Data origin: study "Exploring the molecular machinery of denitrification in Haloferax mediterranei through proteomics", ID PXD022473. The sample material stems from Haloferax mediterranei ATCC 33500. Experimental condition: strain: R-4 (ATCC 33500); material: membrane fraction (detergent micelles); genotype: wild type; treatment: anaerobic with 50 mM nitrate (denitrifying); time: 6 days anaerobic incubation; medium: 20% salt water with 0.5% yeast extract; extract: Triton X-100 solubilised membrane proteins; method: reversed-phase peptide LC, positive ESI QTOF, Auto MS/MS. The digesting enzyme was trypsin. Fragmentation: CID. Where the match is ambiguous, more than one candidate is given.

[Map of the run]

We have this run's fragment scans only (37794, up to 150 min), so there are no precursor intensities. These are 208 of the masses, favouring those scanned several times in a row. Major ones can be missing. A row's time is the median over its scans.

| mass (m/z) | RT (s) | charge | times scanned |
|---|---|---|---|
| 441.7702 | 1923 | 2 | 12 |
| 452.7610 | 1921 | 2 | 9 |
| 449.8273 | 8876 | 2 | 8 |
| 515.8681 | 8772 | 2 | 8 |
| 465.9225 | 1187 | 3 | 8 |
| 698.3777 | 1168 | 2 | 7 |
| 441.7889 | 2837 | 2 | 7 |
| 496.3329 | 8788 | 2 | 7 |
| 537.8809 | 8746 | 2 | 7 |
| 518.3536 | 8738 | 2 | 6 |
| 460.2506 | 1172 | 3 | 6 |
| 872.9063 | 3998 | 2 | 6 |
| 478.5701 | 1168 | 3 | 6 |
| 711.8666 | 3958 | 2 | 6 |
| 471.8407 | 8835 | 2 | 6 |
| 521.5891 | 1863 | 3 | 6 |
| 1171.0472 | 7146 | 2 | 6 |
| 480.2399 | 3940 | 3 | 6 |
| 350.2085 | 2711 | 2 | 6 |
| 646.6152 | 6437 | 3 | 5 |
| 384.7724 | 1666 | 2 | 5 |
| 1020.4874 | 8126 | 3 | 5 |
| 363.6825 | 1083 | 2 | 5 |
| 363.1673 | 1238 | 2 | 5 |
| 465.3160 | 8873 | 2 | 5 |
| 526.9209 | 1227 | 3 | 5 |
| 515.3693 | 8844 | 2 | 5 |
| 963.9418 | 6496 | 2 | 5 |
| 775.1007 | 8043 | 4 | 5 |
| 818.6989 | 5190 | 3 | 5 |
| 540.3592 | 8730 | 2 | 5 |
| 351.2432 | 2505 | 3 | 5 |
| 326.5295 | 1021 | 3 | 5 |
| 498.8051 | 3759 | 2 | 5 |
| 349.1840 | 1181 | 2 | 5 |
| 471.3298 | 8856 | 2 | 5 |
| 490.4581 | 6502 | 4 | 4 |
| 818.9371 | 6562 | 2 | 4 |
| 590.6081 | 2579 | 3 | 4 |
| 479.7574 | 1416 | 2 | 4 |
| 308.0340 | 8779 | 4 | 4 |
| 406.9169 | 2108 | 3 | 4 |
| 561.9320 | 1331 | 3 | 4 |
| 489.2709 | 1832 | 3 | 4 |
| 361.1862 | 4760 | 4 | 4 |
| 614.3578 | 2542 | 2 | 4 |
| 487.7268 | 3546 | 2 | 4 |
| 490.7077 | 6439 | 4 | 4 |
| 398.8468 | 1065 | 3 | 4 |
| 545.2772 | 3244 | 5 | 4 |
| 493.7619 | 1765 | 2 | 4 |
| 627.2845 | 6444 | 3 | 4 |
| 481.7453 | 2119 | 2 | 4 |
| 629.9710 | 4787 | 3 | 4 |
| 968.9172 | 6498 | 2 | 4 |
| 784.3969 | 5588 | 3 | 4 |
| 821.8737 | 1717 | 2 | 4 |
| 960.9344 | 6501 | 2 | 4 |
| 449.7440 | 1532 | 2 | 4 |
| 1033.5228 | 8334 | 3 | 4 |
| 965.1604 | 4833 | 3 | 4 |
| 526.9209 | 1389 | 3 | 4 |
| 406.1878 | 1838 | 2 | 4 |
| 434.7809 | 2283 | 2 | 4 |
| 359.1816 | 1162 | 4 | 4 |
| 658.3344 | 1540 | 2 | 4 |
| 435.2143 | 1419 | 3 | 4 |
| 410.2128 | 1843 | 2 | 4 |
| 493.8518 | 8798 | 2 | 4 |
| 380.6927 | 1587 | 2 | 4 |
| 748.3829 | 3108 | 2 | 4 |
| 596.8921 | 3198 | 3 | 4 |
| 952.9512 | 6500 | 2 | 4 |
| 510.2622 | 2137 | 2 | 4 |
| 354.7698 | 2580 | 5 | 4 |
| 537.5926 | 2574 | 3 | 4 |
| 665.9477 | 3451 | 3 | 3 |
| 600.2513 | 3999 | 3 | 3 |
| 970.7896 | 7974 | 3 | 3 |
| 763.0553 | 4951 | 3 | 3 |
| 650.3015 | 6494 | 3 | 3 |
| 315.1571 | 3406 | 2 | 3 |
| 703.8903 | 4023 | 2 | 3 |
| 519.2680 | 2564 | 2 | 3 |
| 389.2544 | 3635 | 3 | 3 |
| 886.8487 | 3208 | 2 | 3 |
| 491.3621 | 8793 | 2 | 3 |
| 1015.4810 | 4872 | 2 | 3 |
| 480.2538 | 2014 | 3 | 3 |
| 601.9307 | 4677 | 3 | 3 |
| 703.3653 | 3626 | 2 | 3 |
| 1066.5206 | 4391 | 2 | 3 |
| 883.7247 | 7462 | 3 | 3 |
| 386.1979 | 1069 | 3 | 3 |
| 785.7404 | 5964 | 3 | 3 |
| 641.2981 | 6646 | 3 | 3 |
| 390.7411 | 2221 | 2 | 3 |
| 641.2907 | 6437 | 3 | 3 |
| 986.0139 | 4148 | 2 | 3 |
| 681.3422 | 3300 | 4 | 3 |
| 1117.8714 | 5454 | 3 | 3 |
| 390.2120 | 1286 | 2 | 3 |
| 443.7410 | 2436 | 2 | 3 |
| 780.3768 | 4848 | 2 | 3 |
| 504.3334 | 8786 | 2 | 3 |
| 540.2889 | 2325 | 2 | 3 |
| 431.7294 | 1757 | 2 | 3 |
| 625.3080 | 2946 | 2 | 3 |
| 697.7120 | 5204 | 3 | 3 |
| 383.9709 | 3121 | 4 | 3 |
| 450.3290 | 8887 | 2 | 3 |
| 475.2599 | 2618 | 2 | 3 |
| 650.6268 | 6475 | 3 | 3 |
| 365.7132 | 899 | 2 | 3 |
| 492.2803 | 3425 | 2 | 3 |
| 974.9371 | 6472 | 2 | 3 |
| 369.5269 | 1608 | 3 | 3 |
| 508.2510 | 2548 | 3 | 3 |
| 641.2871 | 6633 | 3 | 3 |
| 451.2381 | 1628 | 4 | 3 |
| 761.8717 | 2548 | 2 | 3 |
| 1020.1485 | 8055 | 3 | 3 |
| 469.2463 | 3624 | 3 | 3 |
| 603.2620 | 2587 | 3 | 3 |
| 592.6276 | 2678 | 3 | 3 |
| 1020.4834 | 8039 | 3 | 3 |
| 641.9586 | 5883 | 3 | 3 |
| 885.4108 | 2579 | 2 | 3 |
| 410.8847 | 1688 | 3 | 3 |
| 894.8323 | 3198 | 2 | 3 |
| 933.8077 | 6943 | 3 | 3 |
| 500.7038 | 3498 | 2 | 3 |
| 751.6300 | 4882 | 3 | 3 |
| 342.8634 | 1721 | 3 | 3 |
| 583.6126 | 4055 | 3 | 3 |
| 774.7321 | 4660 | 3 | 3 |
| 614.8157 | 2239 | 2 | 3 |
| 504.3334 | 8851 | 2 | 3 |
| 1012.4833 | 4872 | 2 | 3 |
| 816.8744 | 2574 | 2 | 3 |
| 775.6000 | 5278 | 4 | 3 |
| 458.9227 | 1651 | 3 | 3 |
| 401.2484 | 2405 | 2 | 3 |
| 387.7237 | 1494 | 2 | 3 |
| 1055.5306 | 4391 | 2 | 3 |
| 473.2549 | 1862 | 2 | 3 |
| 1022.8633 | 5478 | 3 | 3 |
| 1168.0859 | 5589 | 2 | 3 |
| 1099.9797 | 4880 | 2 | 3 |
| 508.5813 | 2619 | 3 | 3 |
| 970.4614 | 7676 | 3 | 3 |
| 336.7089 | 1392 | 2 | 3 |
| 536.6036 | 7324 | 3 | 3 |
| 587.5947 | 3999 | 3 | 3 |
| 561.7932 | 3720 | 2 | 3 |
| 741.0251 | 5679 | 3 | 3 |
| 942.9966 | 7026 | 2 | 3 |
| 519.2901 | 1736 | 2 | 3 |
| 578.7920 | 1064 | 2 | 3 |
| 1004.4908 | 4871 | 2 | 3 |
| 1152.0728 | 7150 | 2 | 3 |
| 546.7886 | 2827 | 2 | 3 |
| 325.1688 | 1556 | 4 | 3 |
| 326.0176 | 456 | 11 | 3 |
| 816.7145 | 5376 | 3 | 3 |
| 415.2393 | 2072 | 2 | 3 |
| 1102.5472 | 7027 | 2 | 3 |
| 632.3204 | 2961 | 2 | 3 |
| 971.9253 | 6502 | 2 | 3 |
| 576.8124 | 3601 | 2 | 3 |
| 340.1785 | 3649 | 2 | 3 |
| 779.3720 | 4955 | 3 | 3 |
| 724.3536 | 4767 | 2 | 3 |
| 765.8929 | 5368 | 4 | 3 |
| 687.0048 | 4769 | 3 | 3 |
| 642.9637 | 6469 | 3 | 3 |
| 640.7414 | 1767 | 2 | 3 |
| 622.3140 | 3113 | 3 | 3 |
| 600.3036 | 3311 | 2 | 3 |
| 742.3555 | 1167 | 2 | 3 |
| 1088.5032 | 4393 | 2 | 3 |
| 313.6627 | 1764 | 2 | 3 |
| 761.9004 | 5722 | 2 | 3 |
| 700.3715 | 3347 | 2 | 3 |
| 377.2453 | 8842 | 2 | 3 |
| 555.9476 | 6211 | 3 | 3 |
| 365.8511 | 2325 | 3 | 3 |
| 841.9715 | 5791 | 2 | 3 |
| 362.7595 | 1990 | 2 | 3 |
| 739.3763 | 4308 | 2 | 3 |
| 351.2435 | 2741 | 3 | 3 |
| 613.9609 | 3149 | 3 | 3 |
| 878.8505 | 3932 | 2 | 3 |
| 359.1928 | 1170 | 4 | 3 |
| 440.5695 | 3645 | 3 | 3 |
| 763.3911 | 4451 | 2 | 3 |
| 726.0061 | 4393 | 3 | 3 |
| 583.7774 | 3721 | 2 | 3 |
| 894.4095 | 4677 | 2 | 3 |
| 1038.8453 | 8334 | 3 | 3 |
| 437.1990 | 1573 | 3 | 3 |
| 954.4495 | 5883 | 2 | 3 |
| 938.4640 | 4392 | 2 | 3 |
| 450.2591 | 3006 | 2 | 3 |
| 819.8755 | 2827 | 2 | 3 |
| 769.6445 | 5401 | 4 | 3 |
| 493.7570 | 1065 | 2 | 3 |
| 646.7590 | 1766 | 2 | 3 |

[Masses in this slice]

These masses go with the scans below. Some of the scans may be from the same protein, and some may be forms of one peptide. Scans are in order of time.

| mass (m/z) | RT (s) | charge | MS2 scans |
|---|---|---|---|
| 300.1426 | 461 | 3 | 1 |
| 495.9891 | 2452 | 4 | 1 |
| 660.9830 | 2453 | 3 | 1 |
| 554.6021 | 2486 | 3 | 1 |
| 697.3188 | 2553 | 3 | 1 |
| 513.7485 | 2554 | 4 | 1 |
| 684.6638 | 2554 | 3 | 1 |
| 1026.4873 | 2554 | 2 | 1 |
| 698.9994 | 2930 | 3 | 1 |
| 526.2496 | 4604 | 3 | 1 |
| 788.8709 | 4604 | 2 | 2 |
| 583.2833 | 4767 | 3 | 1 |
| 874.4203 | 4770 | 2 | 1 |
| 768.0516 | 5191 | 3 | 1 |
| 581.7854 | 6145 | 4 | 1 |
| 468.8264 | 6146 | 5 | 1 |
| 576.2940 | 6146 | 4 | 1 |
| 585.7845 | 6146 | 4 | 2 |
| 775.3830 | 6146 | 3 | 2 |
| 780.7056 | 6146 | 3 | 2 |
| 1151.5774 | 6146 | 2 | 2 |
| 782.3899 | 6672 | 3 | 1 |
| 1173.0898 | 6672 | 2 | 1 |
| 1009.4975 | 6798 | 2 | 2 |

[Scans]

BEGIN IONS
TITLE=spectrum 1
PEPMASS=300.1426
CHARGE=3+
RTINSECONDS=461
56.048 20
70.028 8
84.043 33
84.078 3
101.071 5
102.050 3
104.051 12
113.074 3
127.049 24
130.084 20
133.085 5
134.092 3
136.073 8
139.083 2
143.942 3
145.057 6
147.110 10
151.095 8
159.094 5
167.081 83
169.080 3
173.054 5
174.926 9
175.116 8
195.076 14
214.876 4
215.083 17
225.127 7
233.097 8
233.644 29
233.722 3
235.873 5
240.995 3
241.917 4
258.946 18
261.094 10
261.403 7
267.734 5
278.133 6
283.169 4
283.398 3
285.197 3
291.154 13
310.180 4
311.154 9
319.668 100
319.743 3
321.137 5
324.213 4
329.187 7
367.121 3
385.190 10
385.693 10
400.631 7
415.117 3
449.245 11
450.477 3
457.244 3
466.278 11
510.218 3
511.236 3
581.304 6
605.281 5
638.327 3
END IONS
Peak annotations: Imm-M 104.051, y1-NH3+ 130.084, Imm-Y 136.073, y1+ 147.110, internal GD 173.054, y3-NH3++ 225.127, a2+ 233.097, y3++ 233.644, b2+ 261.094, y4++ 291.154, y5-NH3++ 311.154, y5++ 319.668, y6++ 385.190, y6++ M+1 385.693, y3-NH3+ 449.245, y3+ 466.278, y4+ 581.304, y5+ 638.327
Candidates, best first: {"EMGDYRK": "almost certain"}
Source protein: Gas vesicle protein C (gvpC, Q02228)

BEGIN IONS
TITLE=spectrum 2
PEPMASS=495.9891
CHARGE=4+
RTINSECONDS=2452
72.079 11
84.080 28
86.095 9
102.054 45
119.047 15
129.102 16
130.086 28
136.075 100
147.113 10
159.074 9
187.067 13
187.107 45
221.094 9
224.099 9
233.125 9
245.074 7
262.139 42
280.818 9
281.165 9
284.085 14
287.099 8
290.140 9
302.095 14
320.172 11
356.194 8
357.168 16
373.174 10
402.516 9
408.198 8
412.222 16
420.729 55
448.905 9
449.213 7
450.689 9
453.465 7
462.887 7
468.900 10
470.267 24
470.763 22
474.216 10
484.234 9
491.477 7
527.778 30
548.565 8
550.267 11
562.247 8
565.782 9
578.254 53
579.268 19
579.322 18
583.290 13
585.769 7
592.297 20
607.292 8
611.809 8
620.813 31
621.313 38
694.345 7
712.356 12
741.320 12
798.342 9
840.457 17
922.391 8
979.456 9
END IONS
Peak annotations: Imm-V 72.079, Imm-K-NH3 84.080, Imm-L/I 86.095, Imm-E 102.054, y1-H2O+ 129.102, y1-NH3+ 130.086, Imm-Y 136.075, y1+ 147.113, internal YG 221.094, internal ED 245.074, y2+ 262.139, internal GED-H2O 284.085, internal GED 302.095, b2+ 320.172, y7-NH3++ 412.222, y7++ 420.729, b3+ 449.213, y8++ 470.267, y4+ 474.216, precursor-H2O++++ 491.477, y9++ 527.778, b9-H2O++ 562.247, b4+ 578.254, internal PLRPD 579.322, y10-H2O++ 583.290, y10++ 592.297, y11-H2O++ 611.809, y11++ 620.813, y11++ M+1 621.313, b5+ 741.320, b6+ 798.342, y7+ 840.457
Candidates, best first: {"YREEYGEDVPLRPDDK": "almost certain"}
Source protein: Gas vesicle protein C (gvpC, Q02228)

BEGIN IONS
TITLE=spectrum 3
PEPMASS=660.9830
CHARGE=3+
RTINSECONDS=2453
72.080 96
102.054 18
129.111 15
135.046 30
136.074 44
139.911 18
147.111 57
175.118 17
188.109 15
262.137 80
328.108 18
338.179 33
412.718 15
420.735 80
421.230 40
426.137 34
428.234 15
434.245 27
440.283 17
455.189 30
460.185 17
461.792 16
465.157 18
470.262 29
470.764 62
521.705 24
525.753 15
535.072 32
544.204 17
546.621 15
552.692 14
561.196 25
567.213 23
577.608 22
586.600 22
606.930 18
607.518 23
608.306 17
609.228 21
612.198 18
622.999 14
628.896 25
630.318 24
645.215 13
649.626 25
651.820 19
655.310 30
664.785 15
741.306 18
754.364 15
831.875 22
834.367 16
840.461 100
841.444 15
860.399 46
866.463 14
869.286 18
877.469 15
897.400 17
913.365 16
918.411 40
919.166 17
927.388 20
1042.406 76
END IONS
The same neutral mass as scan 2, at another charge and at about the same time. Recurring here: that scan's b5+, y1+, y2+, y7+, y7++ and y8++.
Peak annotations: Imm-V 72.080, Imm-E 102.054, Imm-R 129.111, Imm-Y 136.074, y1+ 147.111, y2+ 262.137, y7++ 420.735, b7-H2O++ 455.189, internal YGED 465.157, y8++ 470.262, b8++ 521.705, y5+ 630.318, precursor-NH3+++ 655.310, b5+ 741.306, b12++ 754.364, y7+ 840.461, b14++ 860.399, b7+ 927.388, b8+ 1042.406
Candidates, best first: {"YREEYGEDVPLRPDDK": "almost certain"}
Source protein: Gas vesicle protein C (gvpC, Q02228)

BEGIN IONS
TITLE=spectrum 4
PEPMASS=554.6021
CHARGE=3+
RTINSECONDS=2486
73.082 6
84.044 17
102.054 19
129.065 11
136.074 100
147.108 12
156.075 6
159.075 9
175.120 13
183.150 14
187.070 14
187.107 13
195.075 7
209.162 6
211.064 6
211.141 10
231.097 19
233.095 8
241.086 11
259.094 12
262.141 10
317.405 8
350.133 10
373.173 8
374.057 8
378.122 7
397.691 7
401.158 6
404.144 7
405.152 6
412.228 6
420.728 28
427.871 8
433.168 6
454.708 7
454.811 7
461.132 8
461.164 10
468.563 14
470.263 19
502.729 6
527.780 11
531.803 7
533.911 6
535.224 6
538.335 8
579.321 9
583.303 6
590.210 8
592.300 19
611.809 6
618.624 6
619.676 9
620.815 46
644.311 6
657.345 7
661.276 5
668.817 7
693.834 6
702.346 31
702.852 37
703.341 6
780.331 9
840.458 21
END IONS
Compared with scan 3, this peptide measures about 319.14 Da lighter. Shared peaks include scan 3's y2+, y7+, y7++ and y8++.
Peak annotations: Imm-E-H2O 84.044, a1+ 102.054, Imm-Y 136.074, internal GE-CO 159.075, internal GE 187.070, a2+ 231.097, b2-H2O+ 241.086, b2+ 259.094, y2+ 262.141, internal EYG 350.133, b3-H2O+ 404.144, y7++ 420.728, b4-H2O+ 461.164, y12+++ 468.563, y8++ 470.263, y9++ 527.780, internal PLRPD 579.321, y10-H2O++ 583.303, b5-H2O+ 590.210, y10++ 592.300, y11-H2O++ 611.809, y11++ 620.815, y12-NH3++ 693.834, y12++ 702.346, y12++ M+1 702.852, y7+ 840.458
Candidates, best first: {"EEYGEDVPLRPDDK": "highly likely"}
Source protein: Gas vesicle protein C (gvpC, Q02228)

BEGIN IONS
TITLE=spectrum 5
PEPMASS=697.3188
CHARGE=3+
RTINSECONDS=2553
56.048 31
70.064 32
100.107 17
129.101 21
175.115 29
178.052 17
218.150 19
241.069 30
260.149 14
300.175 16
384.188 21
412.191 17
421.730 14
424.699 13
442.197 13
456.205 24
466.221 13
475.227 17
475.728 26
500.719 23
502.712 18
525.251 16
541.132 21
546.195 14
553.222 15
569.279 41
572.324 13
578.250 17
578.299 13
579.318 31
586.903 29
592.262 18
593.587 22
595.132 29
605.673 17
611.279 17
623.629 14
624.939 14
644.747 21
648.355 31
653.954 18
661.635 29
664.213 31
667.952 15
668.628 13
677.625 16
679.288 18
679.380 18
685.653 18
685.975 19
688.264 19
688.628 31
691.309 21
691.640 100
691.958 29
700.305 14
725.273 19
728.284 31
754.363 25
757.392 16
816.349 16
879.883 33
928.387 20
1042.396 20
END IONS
Peak annotations: Imm-P 70.064, y2+ 218.150, y8-H2O++ 466.221, y8++ 475.227, b4+ 578.250, precursor-H2O+++ 691.309, precursor-NH3+++ 691.640, b12++ 754.363, b15-NH3++ 928.387, b8+ 1042.396
Candidates, best first: {"YREEYGEDVPLRPDDKA with a potassium ion in place of a proton (+37.956 Da); the site is not settled": "less likely"}
Source protein: Gas vesicle protein C (gvpC, Q02228), if the peptide is right

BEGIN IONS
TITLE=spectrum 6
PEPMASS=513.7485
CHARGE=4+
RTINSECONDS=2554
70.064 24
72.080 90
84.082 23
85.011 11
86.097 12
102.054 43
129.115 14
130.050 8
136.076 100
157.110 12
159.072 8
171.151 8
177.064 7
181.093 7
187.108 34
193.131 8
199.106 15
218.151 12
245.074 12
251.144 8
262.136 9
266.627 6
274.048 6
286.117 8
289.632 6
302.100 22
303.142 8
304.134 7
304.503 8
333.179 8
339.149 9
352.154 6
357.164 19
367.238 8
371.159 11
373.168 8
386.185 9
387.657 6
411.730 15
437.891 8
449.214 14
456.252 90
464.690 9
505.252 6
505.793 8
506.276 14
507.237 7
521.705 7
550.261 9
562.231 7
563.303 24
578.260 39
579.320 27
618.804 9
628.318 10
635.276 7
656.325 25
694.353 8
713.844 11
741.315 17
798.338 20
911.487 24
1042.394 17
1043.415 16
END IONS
Relative to scan 2, the neutral mass is about 71.04 Da heavier. The peaks in common include that scan's b3+, b4+, b5+ and b6+. Shifted by that mass, divided by the ion's charge: that scan's y1+ to 218.151 (y2+ here), y2+ to 333.179 (y3+ here), y7+ to 911.487 (y8+ here), y7++ to 456.252 (y8++ here), y8++ to 505.793 (y9++ here).
Peak annotations: Imm-P 70.064, Imm-V 72.080, Imm-K-NH3 84.082, Imm-L/I 86.097, Imm-E 102.054, Imm-R 129.115, Imm-Y 136.076, y2+ 218.151, b4++ 289.632, internal GED 302.100, b2-NH3+ 303.142, y8+++ 304.503, y3+ 333.179, b5++ 371.159, y12+++ 437.891, b3+ 449.214, y8++ 456.252, y9++ 505.793, b8++ 521.705, a4+ 550.261, b9-H2O++ 562.231, y10++ 563.303, b4+ 578.260, y11-H2O++ 618.804, y12++ 656.325, internal PLRPDD 694.353, b5+ 741.315, b6+ 798.338, y8+ 911.487, b8+ 1042.394
Candidates, best first: {"YREEYGEDVPLRPDDKA": "almost certain"}
Source protein: Gas vesicle protein C (gvpC, Q02228)

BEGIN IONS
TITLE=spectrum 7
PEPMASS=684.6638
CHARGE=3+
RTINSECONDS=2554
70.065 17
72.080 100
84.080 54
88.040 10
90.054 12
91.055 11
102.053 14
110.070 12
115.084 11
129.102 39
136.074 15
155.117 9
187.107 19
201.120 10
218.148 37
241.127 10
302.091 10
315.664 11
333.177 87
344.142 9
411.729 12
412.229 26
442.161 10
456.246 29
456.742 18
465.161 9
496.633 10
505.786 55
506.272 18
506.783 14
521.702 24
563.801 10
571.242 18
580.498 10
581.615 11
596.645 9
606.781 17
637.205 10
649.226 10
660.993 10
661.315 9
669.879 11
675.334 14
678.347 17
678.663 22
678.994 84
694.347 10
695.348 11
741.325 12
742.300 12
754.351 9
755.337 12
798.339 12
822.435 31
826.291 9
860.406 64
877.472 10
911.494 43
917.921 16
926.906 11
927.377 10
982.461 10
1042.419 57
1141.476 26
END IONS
Same neutral mass as scan 6, at another charge and at about the same time. Shared peaks include that scan's b5+, b6+, b8++, y2+, y3+, y8+, y8++ and y9++.
Peak annotations: Imm-P 70.065, Imm-V 72.080, Imm-K-NH3 84.080, Imm-D 88.040, y1+ 90.054, Imm-Y 136.074, y2-NH3+ 201.120, y2+ 218.148, y3+ 333.177, internal EDV 344.142, y8++ 456.246, internal YGED 465.161, y9++ 505.786, b8++ 521.702, b9++ 571.242, precursor-H2O+++ 678.663, precursor-NH3+++ 678.994, internal PLRPDD 694.347, b5+ 741.325, b12++ 754.351, b6+ 798.339, b14++ 860.406, y8+ 911.494, b15++ 917.921, b7+ 927.377, b8+ 1042.419, b9+ 1141.476
Candidates, best first: {"YREEYGEDVPLRPDDKA": "almost certain"}
Source protein: Gas vesicle protein C (gvpC, Q02228)

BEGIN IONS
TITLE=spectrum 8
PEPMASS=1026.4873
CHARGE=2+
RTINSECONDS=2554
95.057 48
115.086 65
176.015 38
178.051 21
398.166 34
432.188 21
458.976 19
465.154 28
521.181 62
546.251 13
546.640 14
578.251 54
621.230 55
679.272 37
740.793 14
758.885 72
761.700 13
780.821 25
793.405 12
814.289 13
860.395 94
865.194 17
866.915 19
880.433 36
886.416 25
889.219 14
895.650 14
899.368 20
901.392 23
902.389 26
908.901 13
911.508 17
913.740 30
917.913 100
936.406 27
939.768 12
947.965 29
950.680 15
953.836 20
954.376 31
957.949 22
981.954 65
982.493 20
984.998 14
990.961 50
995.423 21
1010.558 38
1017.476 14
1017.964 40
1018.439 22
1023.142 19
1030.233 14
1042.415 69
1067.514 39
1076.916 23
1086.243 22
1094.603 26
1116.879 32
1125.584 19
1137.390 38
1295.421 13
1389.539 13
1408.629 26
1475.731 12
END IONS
The same neutral mass as scan 6, in a different charge state and at about the same time. Recurring here: scan 6's b4+, b8+ and y8+.
Peak annotations: b3-NH3+ 432.188, b4+ 578.251, b14++ 860.395, y15++ 866.915, b15-H2O++ 908.901, y8+ 911.508, b15++ 917.913, b16++ 981.954, y9+ 1010.558, precursor-H2O++ 1017.476, precursor-NH3++ 1017.964, b8+ 1042.415, y10+ 1125.584
Candidates, best first: {"YREEYGEDVPLRPDDKA": "almost certain"}
Source protein: Gas vesicle protein C (gvpC, Q02228)

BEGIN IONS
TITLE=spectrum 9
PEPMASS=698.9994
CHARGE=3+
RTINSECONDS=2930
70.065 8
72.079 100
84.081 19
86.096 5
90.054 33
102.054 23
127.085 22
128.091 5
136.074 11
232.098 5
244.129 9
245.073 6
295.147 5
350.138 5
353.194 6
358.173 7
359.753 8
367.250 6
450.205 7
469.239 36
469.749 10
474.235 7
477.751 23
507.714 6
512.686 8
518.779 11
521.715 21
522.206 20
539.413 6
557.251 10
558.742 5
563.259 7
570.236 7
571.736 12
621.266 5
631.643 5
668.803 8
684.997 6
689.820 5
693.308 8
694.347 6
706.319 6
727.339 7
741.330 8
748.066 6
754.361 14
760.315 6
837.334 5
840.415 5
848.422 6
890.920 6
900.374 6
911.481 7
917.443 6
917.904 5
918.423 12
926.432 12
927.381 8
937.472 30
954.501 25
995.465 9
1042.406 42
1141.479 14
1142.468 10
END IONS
Peak annotations: Imm-P 70.065, Imm-V 72.079, Imm-L/I 86.096, y1+ 90.054, Imm-E 102.054, Imm-Y 136.074, y2-NH3+ 244.129, y3-H2O+ 358.173, y8-NH3++ 469.239, y8++ 477.751, y9-NH3++ 518.779, b8++ 521.715, precursor-NH3+++ 693.308, internal PLRPDD 694.347, y6-NH3+ 727.339, b5+ 741.330, b12++ 754.361, y7-NH3+ 840.415, b15++ 917.904, b7+ 927.381, y8-NH3+ 937.472, y8+ 954.501, b8+ 1042.406, b9+ 1141.479
Candidates, best first: {"YREEYGEDVPLRPDDK[Carbamyl]A": "about even"}
Source protein: Gas vesicle protein C (gvpC, Q02228), if the peptide is right

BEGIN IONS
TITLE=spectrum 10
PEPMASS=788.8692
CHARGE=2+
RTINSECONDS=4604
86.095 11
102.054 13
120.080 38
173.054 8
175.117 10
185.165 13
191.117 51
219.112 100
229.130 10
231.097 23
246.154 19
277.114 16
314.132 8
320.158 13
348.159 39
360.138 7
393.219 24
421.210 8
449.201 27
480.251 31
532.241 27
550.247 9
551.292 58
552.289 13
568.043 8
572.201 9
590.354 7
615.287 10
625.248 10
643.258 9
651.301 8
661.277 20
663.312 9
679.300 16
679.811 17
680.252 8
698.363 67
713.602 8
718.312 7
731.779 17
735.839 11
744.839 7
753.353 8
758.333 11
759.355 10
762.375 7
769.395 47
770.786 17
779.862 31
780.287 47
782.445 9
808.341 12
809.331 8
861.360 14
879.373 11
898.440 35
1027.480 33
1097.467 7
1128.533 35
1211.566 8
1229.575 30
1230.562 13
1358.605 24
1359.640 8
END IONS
Peak annotations: Imm-E 102.054, Imm-F 120.080, y1+ 175.117, a2+ 191.117, b2+ 219.112, y2-NH3+ 229.130, internal ET 231.097, y2+ 246.154, a3+ 320.158, b3+ 348.159, internal TEE 360.138, y3+ 393.219, a4+ 421.210, b4+ 449.201, y4+ 480.251, b5-H2O+ 532.241, b5+ 550.247, y5+ 551.292, y11++ 615.287, b6-H2O+ 661.277, b6+ 679.300, y12++ 679.811, y6+ 698.363, y13-NH3++ 744.839, y13++ 753.353, y7+ 769.395, precursor-H2O++ 779.862, b7+ 808.341, b8-H2O+ 861.360, b8+ 879.373, y8+ 898.440, y9+ 1027.480, b10+ 1097.467, y10+ 1128.533, y11-H2O+ 1211.566, y11+ 1229.575, y12+ 1358.605
Candidates, best first: {"AFETTEEAFASFAR": "almost certain"}
Source protein: Gas vesicle protein C (gvpC, Q02228)

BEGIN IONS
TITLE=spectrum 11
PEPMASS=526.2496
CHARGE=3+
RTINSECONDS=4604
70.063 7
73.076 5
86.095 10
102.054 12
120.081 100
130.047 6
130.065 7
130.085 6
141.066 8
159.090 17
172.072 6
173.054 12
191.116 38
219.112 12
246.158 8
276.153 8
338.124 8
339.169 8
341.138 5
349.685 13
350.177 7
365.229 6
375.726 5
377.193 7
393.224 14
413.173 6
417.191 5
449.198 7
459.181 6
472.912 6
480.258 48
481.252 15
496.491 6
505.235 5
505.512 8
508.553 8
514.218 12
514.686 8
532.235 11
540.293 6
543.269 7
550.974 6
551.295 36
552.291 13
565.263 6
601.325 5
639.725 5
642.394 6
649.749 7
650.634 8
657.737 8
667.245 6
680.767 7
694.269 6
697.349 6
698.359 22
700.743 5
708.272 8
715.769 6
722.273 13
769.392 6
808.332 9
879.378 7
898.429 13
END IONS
Same neutral mass as scan 10, in a different charge state and at about the same time. Recurring here: that scan's b8+, y2+, y3+, y4+, y5+, y6+, y7+ and y8+.
Peak annotations: Imm-E 102.054, Imm-F 120.081, a2+ 191.116, b2+ 219.112, y2+ 246.158, y5++ 276.153, y6++ 349.685, y3+ 393.224, b4+ 449.198, y4+ 480.258, y9-H2O++ 505.235, b5-H2O+ 532.235, y5+ 551.295, y6+ 698.359, y7+ 769.392, b7+ 808.332, b8+ 879.378, y8+ 898.429
Candidates, best first: {"AFETTEEAFASFAR": "almost certain"}
Source protein: Gas vesicle protein C (gvpC, Q02228)

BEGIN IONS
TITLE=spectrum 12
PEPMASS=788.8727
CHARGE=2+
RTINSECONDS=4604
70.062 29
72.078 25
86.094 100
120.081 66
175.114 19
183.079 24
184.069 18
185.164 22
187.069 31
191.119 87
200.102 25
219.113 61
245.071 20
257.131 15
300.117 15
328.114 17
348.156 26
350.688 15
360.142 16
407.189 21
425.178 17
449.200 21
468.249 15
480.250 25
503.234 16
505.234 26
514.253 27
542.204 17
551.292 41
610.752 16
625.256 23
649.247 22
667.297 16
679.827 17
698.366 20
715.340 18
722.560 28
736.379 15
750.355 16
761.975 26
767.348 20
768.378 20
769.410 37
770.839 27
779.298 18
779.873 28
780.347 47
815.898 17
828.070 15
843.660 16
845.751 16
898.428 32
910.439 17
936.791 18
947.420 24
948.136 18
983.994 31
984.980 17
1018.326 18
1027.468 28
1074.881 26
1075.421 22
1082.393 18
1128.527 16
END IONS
Same neutral mass as scan 11, at another charge and at about the same time. Recurring here: that scan's b2+, b4+, y4+, y5+, y6+, y7+ and y8+.
Peak annotations: Imm-F 120.081, a2+ 191.119, b2+ 219.113, b3+ 348.156, internal TEE 360.142, b4+ 449.200, y4+ 480.250, y9-H2O++ 505.234, y9++ 514.253, y5+ 551.292, y12++ 679.827, y6+ 698.366, y7+ 769.410, precursor-H2O++ 779.873, precursor-NH3++ 780.347, y8+ 898.428, y9+ 1027.468, y10+ 1128.527
Candidates, best first: {"AFETTEEAFASFAR": "almost certain"}
Source protein: Gas vesicle protein C (gvpC, Q02228)

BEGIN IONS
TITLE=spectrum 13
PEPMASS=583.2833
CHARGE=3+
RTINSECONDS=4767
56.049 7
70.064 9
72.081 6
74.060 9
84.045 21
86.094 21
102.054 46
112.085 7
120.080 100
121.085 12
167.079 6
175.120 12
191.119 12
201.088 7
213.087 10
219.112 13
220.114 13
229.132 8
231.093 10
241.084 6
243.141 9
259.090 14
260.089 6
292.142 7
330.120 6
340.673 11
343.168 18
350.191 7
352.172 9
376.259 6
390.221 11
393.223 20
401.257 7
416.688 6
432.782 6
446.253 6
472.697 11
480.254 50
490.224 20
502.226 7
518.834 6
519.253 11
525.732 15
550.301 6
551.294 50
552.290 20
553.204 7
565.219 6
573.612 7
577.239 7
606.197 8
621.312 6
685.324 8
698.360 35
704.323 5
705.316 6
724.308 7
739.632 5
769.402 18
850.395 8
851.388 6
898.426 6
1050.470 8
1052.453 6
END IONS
Peak annotations: Imm-T 74.060, Imm-E-H2O 84.045, Imm-E 102.054, Imm-R-NH3 112.085, Imm-F 120.080, Imm-F M+1 121.085, y1+ 175.120, internal AF-CO 191.119, internal EA 201.088, internal AF 219.112, y2-NH3+ 229.132, internal EE-H2O 241.084, b2+ 243.141, internal EE 259.090, y6-H2O++ 340.673, b6-H2O++ 352.172, b3+ 390.221, y3+ 393.223, b7-H2O++ 416.688, y4+ 480.254, b8++ 490.224, b4-NH3+ 502.226, b4+ 519.253, b9++ 525.732, y5+ 551.294, y6+ 698.360, b6-NH3+ 704.323, y7+ 769.402, b7+ 850.395, y8+ 898.426, b9+ 1050.470
Candidates, best first: {"K[Carbamyl]AFETTEEAFASFAR": "about even", "[Carbamyl]-KAFETTEEAFASFAR": "about even"}
The doubt is over which residue is modified.
Source protein: Gas vesicle protein C (gvpC, Q02228)

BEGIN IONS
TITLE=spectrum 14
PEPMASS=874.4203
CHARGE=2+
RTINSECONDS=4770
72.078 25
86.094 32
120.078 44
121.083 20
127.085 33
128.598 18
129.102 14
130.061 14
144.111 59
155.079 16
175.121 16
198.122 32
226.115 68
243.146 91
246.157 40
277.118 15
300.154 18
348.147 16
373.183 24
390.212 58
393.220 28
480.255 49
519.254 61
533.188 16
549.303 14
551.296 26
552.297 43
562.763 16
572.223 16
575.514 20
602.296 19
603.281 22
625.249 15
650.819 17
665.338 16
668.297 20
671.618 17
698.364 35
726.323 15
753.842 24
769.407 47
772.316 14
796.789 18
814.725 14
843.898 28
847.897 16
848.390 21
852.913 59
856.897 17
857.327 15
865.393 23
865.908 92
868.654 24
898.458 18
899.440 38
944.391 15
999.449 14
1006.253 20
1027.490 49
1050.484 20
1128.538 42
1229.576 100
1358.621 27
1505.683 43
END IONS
Against scan 12, the neutral mass is about 171.10 Da heavier. Recurring here: that scan's y4+, y5+, y6+, y7+, y9+ and y10+. Shifted by that mass: scan 12's b2+ to 390.212 (b3+ here), b3+ to 519.254 (b4+ here).
Peak annotations: Imm-F 120.078, a1+ 144.111, y1+ 175.121, b2-NH3+ 226.115, b2+ 243.146, y2+ 246.157, internal FE 277.118, b3-NH3+ 373.183, b3+ 390.212, y3+ 393.220, y4+ 480.255, b4+ 519.254, y5+ 551.296, b5-H2O+ 602.296, b5-NH3+ 603.281, y6+ 698.364, y7+ 769.407, precursor-NH3++ 865.908, y8+ 898.458, y9+ 1027.490, b9+ 1050.484, y10+ 1128.538, y11+ 1229.576, y12+ 1358.621, y13+ 1505.683
Candidates, best first: {"K[Carbamyl]AFETTEEAFASFAR": "about even", "[Carbamyl]-KAFETTEEAFASFAR": "less likely"}
The doubt is over which residue is modified.
Source protein: Gas vesicle protein C (gvpC, Q02228)

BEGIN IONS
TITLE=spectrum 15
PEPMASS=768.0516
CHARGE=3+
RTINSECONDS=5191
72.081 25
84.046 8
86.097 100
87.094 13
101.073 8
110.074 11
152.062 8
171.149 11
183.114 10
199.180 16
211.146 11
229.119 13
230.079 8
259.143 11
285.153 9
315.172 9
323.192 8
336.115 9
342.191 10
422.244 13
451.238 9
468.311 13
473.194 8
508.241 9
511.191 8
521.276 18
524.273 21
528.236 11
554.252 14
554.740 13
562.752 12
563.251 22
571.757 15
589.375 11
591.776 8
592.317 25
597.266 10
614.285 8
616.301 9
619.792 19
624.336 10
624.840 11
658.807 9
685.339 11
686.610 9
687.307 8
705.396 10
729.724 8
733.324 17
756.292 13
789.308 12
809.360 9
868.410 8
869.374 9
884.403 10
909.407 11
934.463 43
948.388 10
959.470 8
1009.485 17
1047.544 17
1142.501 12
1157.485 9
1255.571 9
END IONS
Peak annotations: Imm-V 72.081, Imm-L/I 86.097, y4+ 521.276, y9++ 524.273, b9++ 528.236, b10-H2O++ 562.752, b10-NH3++ 563.251, b10++ 571.757, y5+ 592.317, b11-NH3++ 619.792, y11++ 624.336, y11++ M+1 624.840, y6+ 705.396, b8-H2O+ 909.407, y8+ 934.463, y9+ 1047.544, b10+ 1142.501, b11+ 1255.571
Candidates, best first: {"EEFHGVEVQSLLDNIAAFQR": "highly likely"}
Source protein: Gas vesicle protein C (gvpC, Q02228)

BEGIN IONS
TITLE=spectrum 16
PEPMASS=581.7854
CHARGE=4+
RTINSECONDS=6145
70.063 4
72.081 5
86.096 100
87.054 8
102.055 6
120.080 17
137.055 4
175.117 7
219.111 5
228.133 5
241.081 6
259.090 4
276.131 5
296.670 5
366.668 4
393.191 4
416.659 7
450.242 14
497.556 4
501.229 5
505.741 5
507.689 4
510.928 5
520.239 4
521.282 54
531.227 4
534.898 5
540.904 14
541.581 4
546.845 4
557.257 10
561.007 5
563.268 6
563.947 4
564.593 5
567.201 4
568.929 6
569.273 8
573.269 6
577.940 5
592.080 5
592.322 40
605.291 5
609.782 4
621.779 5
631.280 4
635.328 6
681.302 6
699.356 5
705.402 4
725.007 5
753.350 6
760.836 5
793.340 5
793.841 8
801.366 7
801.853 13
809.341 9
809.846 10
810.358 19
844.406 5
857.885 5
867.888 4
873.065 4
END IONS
Peak annotations: Imm-V 72.081, Imm-L/I 86.096, Imm-N 87.054, a1+ 102.055, Imm-F 120.080, y1+ 175.117, internal AF 219.111, internal VQ 228.133, b2-H2O+ 241.081, b2+ 259.090, internal FQ 276.131, y5++ 296.670, y3+ 450.242, y4+ 521.282, y5+ 592.322, y11++ 635.328, b6-H2O+ 681.302, y12++ 699.356, y6+ 705.402, b13++ 753.350, b14-H2O++ 801.366, b14-NH3++ 801.853, b14++ 810.358, b15-H2O++ 857.885
Candidates, best first: {"EEFHGVEVQSLLDNIAAFQR + a sodium ion in place of a proton (+21.982 Da) (site open)": "about even"}
Source protein: Gas vesicle protein C (gvpC, Q02228), if the peptide is right

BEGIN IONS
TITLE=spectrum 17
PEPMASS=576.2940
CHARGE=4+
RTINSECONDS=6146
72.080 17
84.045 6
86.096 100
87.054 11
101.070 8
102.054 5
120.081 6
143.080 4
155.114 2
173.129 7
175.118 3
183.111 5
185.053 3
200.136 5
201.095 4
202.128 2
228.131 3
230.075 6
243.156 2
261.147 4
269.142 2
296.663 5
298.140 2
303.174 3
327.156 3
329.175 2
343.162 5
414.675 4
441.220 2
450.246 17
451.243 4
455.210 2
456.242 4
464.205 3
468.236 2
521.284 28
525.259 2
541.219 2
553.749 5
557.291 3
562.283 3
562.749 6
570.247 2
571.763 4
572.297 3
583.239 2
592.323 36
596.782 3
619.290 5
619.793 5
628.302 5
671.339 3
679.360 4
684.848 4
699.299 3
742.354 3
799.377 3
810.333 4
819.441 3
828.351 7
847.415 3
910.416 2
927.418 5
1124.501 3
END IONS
Same neutral mass as scan 15, in a different charge state, but 16 min later. Shared peaks include that scan's b10++, y4+ and y5+.
Peak annotations: Imm-V 72.080, Imm-E-H2O 84.045, Imm-L/I 86.096, Imm-N 87.054, Imm-Q 101.070, a1+ 102.054, Imm-F 120.081, internal AA 143.080, y1+ 175.118, internal DN 230.075, y4++ 261.147, y5++ 296.663, y2+ 303.174, internal LDN 343.162, b7++ 414.675, y3+ 450.246, b8-H2O++ 455.210, internal VEVQ 456.242, b8++ 464.205, y4+ 521.284, b10-H2O++ 562.749, b10++ 571.763, y5+ 592.323, b11-H2O++ 619.290, b11-NH3++ 619.793, b11++ 628.302, y12-H2O++ 679.360, b12++ 684.848, b6+ 699.299, b13++ 742.354, b14++ 799.377, b7-H2O+ 810.333, y7+ 819.441, b7+ 828.351, b15-NH3++ 847.415, b8+ 927.418, b10-H2O+ 1124.501
Candidates, best first: {"EEFHGVEVQSLLDNIAAFQR": "almost certain"}
Source protein: Gas vesicle protein C (gvpC, Q02228)

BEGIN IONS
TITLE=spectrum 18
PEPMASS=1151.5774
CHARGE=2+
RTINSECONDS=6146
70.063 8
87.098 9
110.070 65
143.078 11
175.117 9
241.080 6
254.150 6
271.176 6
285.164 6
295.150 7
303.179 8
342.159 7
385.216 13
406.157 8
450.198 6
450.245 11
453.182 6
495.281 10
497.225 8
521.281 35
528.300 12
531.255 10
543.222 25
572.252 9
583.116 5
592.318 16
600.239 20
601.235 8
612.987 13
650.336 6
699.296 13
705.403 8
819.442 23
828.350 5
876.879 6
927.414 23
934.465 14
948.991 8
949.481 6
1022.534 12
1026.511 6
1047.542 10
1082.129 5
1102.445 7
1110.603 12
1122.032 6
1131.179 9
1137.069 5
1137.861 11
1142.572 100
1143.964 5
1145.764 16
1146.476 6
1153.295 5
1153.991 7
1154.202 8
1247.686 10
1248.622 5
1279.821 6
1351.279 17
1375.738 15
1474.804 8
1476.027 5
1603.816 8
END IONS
The same neutral mass as scan 17, at another charge and at about the same time. Recurring here: that scan's b7+, b8+, y1+, y2+, y3+, y4+, y5+ and y7+.
Peak annotations: Imm-H 110.070, y1+ 175.117, b2-H2O+ 241.080, y2-H2O+ 285.164, y2+ 303.179, b3+ 406.157, y3+ 450.245, y4+ 521.281, b4+ 543.222, y5+ 592.318, b5+ 600.239, b6+ 699.296, y6+ 705.403, y7+ 819.442, b7+ 828.350, b8+ 927.414, y8+ 934.465, y17++ 948.991, y18++ 1022.534, y9+ 1047.542, precursor-H2O++ 1142.572, y11+ 1247.686, y12+ 1375.738, y13+ 1474.804, y14+ 1603.816
Candidates, best first: {"EEFHGVEVQSLLDNIAAFQR": "almost certain"}
Source protein: Gas vesicle protein C (gvpC, Q02228)

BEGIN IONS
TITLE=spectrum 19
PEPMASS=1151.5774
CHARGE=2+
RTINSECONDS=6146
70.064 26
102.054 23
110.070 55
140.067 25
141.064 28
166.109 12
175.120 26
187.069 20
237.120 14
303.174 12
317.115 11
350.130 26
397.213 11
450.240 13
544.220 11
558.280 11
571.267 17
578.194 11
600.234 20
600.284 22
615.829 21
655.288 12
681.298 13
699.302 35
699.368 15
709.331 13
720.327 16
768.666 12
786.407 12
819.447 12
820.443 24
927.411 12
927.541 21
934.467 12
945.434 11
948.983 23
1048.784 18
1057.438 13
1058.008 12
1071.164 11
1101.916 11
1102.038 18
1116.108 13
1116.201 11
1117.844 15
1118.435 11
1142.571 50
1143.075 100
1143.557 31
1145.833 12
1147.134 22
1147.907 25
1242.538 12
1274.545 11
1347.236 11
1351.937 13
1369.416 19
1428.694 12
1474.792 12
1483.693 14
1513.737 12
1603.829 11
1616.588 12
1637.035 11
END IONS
The same precursor as scan 18 and at about the same time. Shared peaks include that scan's y1+, y2+, y3+, y7+, y8+, y13+, y14+ and y17++.
Peak annotations: a1+ 102.054, Imm-H 110.070, y1+ 175.120, y2+ 303.174, y3+ 450.240, b5+ 600.234, y11-NH3++ 615.829, b6-H2O+ 681.298, b6+ 699.302, y7+ 819.447, b8+ 927.411, y8+ 934.467, y17++ 948.983, precursor-H2O++ 1142.571, precursor-H2O++ M+1 1143.075, y13+ 1474.792, b13+ 1483.693, y14+ 1603.829
Candidates, best first: {"EEFHGVEVQSLLDNIAAFQR": "almost certain"}
Source protein: Gas vesicle protein C (gvpC, Q02228)

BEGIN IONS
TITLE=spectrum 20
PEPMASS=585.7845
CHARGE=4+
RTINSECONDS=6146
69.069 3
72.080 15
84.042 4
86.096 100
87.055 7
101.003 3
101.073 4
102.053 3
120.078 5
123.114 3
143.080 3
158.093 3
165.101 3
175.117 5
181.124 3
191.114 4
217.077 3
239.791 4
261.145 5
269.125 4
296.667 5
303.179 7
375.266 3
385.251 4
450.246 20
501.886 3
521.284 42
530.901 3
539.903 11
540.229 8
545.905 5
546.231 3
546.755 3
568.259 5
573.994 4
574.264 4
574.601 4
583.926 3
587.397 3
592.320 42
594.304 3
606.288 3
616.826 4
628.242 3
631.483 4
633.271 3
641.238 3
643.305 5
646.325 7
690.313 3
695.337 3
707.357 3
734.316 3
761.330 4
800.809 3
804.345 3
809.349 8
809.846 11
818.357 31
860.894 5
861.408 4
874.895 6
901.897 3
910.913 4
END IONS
Peak annotations: Imm-V 72.080, Imm-L/I 86.096, Imm-N 87.055, Imm-F 120.078, internal AA 143.080, y1-NH3+ 158.093, y1+ 175.117, y4++ 261.145, y5++ 296.667, y2+ 303.179, y3+ 450.246, y4+ 521.284, y5+ 592.320, y12++ 707.357, b13++ 761.330, b14-H2O++ 809.349, b14-NH3++ 809.846, b14++ 818.357, b15++ 874.895, b16-NH3++ 901.897
Candidates, best first: {"EEFHGVEVQSLLDNIAAFQR and a potassium ion in place of a proton (+37.956 Da), position not fixed by the fragments": "about even"}
Source protein: Gas vesicle protein C (gvpC, Q02228), if the peptide is right

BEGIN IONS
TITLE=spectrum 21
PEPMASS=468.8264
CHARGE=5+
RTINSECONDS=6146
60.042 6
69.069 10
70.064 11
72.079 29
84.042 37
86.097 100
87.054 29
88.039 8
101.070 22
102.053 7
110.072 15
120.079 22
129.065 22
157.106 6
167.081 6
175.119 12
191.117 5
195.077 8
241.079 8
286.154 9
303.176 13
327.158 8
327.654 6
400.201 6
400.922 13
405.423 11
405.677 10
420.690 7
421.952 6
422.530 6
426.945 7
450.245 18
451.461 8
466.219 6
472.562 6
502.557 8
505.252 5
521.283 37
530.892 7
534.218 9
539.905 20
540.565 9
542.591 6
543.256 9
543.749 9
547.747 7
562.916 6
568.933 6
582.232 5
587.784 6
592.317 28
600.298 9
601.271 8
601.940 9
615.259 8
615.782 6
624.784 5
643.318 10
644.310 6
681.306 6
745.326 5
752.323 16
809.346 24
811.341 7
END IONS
Peak annotations: Imm-V 72.079, Imm-L/I 86.097, Imm-N 87.054, Imm-Q 101.070, a1+ 102.053, Imm-H 110.072, Imm-F 120.079, y1-H2O+ 157.106, y1+ 175.119, b2-H2O+ 241.079, y2-NH3+ 286.154, y2+ 303.176, b7-H2O++ 405.677, y3+ 450.245, y4+ 521.283, y9++ 543.256, b5-H2O+ 582.232, y5+ 592.317, y11++ 643.318, b13-H2O++ 752.323, b14-H2O++ 809.346
Candidates, best first: {"EEFHGVEVQSLLDNIAAFQR + a calcium ion in place of two protons (+37.947 Da) (site open)": "about even"}
Source protein: Gas vesicle protein C (gvpC, Q02228), if the peptide is right

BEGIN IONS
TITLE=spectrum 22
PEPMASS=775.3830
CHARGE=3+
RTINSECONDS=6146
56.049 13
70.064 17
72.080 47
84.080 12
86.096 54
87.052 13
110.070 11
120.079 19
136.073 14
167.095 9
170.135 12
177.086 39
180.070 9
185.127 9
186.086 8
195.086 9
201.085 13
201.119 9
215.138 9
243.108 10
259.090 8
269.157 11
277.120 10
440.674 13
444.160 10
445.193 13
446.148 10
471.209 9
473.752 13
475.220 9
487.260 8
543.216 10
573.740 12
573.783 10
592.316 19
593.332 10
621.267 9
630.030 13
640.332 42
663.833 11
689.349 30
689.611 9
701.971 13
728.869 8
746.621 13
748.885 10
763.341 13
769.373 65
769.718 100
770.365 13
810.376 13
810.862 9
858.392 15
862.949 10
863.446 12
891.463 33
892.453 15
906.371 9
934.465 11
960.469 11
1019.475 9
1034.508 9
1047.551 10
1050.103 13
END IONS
Peak annotations: no ion series assigned
Candidates, best first: none found

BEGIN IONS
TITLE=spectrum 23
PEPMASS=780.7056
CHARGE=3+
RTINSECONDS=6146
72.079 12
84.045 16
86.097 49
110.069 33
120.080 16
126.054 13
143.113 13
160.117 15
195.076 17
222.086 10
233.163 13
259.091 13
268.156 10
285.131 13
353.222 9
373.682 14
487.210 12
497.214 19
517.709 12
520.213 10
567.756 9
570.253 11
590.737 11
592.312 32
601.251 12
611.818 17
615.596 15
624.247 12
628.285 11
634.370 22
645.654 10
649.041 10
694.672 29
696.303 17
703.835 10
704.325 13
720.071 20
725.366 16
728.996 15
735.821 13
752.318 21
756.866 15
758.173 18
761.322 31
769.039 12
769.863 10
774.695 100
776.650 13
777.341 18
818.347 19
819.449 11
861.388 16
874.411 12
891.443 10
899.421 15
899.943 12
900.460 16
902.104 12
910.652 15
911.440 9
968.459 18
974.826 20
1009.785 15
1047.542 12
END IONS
Peak annotations: no ion series assigned
Candidates, best first: no confident match

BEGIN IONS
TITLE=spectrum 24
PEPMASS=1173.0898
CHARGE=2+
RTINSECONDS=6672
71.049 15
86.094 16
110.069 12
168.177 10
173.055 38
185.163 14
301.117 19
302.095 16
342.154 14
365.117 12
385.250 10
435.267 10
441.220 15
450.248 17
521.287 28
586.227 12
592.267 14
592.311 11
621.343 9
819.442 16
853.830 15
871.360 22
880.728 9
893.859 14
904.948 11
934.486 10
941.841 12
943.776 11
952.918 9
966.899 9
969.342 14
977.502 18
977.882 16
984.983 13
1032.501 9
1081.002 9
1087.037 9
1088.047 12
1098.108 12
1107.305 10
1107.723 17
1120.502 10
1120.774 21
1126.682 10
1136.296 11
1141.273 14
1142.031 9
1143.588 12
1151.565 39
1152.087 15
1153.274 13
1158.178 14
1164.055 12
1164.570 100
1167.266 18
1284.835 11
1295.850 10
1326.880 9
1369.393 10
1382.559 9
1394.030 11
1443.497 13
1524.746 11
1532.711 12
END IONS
Peak annotations: Imm-L/I 86.094, Imm-H 110.069, b1+ 173.055, b2+ 302.095, internal FHG 342.154, y3+ 450.248, y4+ 521.287, b4+ 586.227, y5+ 592.311, y7+ 819.442, b7+ 871.360, y8+ 934.486, y19++ 1087.037, precursor-H2O++ 1164.055, precursor-NH3++ 1164.570
Candidates, best first: {"[Carbamyl]-EEFHGVEVQSLLDNIAAFQR": "about even"}
Source protein: Gas vesicle protein C (gvpC, Q02228), if the peptide is right

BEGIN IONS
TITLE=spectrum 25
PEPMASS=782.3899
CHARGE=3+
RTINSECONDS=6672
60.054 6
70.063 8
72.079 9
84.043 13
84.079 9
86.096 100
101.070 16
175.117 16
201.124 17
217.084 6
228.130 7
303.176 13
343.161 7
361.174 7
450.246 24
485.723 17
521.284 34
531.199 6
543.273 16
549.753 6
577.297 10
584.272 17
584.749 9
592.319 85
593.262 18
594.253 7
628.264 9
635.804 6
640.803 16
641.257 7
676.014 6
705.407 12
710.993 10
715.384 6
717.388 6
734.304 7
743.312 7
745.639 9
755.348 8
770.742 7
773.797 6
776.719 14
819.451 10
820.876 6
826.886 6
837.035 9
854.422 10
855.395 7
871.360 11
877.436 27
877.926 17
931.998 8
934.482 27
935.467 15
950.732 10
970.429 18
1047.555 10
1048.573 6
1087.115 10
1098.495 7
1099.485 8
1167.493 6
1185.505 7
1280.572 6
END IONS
Peak annotations: Imm-V 72.079, Imm-E-H2O 84.043, Imm-L/I 86.096, Imm-Q 101.070, y1+ 175.117, internal SL 201.124, y2+ 303.176, internal LDN 343.161, y3+ 450.246, b8++ 485.723, y4+ 521.284, b9++ 549.753, b10-NH3++ 584.749, y5+ 592.319, b10++ 593.262, b11-H2O++ 640.803, y6+ 705.407, b13-NH3++ 755.348, precursor-NH3+++ 776.719, y7+ 819.451, b14++ 820.876, b7+ 871.360, b15++ 877.436, y8+ 934.482, b8+ 970.429, y9+ 1047.555, b9+ 1098.495, b10-H2O+ 1167.493, b10+ 1185.505, b11-H2O+ 1280.572
Candidates, best first: {"[Carbamyl]-EEFHGVEVQSLLDNIAAFQR": "about even"}
Source protein: Gas vesicle protein C (gvpC, Q02228), if the peptide is right

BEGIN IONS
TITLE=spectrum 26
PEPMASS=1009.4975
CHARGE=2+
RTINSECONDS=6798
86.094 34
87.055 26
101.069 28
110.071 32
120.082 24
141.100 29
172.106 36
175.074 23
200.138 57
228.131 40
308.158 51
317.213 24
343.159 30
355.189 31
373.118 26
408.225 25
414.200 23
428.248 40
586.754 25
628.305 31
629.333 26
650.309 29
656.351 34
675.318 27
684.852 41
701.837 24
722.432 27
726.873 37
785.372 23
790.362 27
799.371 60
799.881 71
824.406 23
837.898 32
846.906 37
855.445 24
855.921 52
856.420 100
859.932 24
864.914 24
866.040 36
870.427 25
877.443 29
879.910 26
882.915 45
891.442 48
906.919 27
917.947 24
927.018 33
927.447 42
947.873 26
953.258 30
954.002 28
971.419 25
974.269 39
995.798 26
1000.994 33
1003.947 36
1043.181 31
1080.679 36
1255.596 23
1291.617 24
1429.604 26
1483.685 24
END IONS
Peak annotations: Imm-L/I 86.094, Imm-N 87.055, Imm-Q 101.069, Imm-H 110.071, Imm-F 120.082, y3+ 308.158, internal LDN 343.159, internal DNIA 414.200, internal VQSL 428.248, b11++ 628.305, y6+ 650.309, b12++ 684.852, b14-H2O++ 790.362, b14++ 799.371, b15-H2O++ 846.906, b15++ 855.921, b15++ M+1 856.420, b16-NH3++ 882.915, b16++ 891.442, b17-H2O++ 917.947, precursor-NH3++ 1000.994, b11+ 1255.596, b13+ 1483.685
Candidates, best first: {"EEFHGVEVQSLLDNIAAF": "about even"}
Source protein: Gas vesicle protein C (gvpC, Q02228), if the peptide is right

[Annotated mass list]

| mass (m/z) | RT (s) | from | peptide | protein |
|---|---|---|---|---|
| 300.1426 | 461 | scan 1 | EMGDYRK | gvpC |
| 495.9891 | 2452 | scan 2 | YREEYGEDVPLRPDDK | gvpC |
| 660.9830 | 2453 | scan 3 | YREEYGEDVPLRPDDK | gvpC |
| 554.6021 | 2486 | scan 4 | EEYGEDVPLRPDDK | gvpC |
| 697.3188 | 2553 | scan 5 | YREEYGEDVPLRPDDKA with a potassium ion in place of a proton (+37.956 Da); the site is not settled (only a guess) | gvpC, if the peptide is right |
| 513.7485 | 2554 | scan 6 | YREEYGEDVPLRPDDKA | gvpC |
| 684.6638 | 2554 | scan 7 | YREEYGEDVPLRPDDKA | gvpC |
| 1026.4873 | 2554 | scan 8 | YREEYGEDVPLRPDDKA | gvpC |
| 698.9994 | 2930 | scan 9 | YREEYGEDVPLRPDDK[Carbamyl]A (only a guess) | gvpC, if the peptide is right |
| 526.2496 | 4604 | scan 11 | AFETTEEAFASFAR | gvpC |
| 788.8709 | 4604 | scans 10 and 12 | AFETTEEAFASFAR | gvpC |
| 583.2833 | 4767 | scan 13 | K[Carbamyl]AFETTEEAFASFAR (site uncertain) | gvpC |
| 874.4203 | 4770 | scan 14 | K[Carbamyl]AFETTEEAFASFAR (site uncertain) | gvpC |
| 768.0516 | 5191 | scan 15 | EEFHGVEVQSLLDNIAAFQR | gvpC |
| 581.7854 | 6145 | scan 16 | EEFHGVEVQSLLDNIAAFQR plus a sodium ion in place of a proton (+21.982 Da), site not determined (only a guess) | gvpC, if the peptide is right |
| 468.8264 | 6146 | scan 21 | EEFHGVEVQSLLDNIAAFQR plus a calcium ion in place of two protons (+37.947 Da), site not determined (only a guess) | gvpC, if the peptide is right |
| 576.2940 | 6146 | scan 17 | EEFHGVEVQSLLDNIAAFQR | gvpC |
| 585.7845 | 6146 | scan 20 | EEFHGVEVQSLLDNIAAFQR with a potassium ion in place of a proton (+37.956 Da) (unlocalised) (only a guess) | gvpC, if the peptide is right |
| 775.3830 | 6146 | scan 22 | unassigned | - |
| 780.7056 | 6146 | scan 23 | unassigned | - |
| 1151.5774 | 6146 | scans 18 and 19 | EEFHGVEVQSLLDNIAAFQR | gvpC |
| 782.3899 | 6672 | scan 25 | [Carbamyl]-EEFHGVEVQSLLDNIAAFQR (only a guess) | gvpC, if the peptide is right |
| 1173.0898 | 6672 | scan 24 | [Carbamyl]-EEFHGVEVQSLLDNIAAFQR (only a guess) | gvpC, if the peptide is right |
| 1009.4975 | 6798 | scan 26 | EEFHGVEVQSLLDNIAAF (only a guess) | gvpC, if the peptide is right |

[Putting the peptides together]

- Scans 1, 2, 3, 4, 6, 7, 8, 10, 11, 12, 13, 14, 15, 17, 18 and 19: 7 peptides of Gas vesicle protein C (gvpC, Q02228). These scans cover residues 200-240 and 365-381 of its 381 residues. Scans 5, 9, 16, 20, 21, 24, 25 and 26 may belong here too.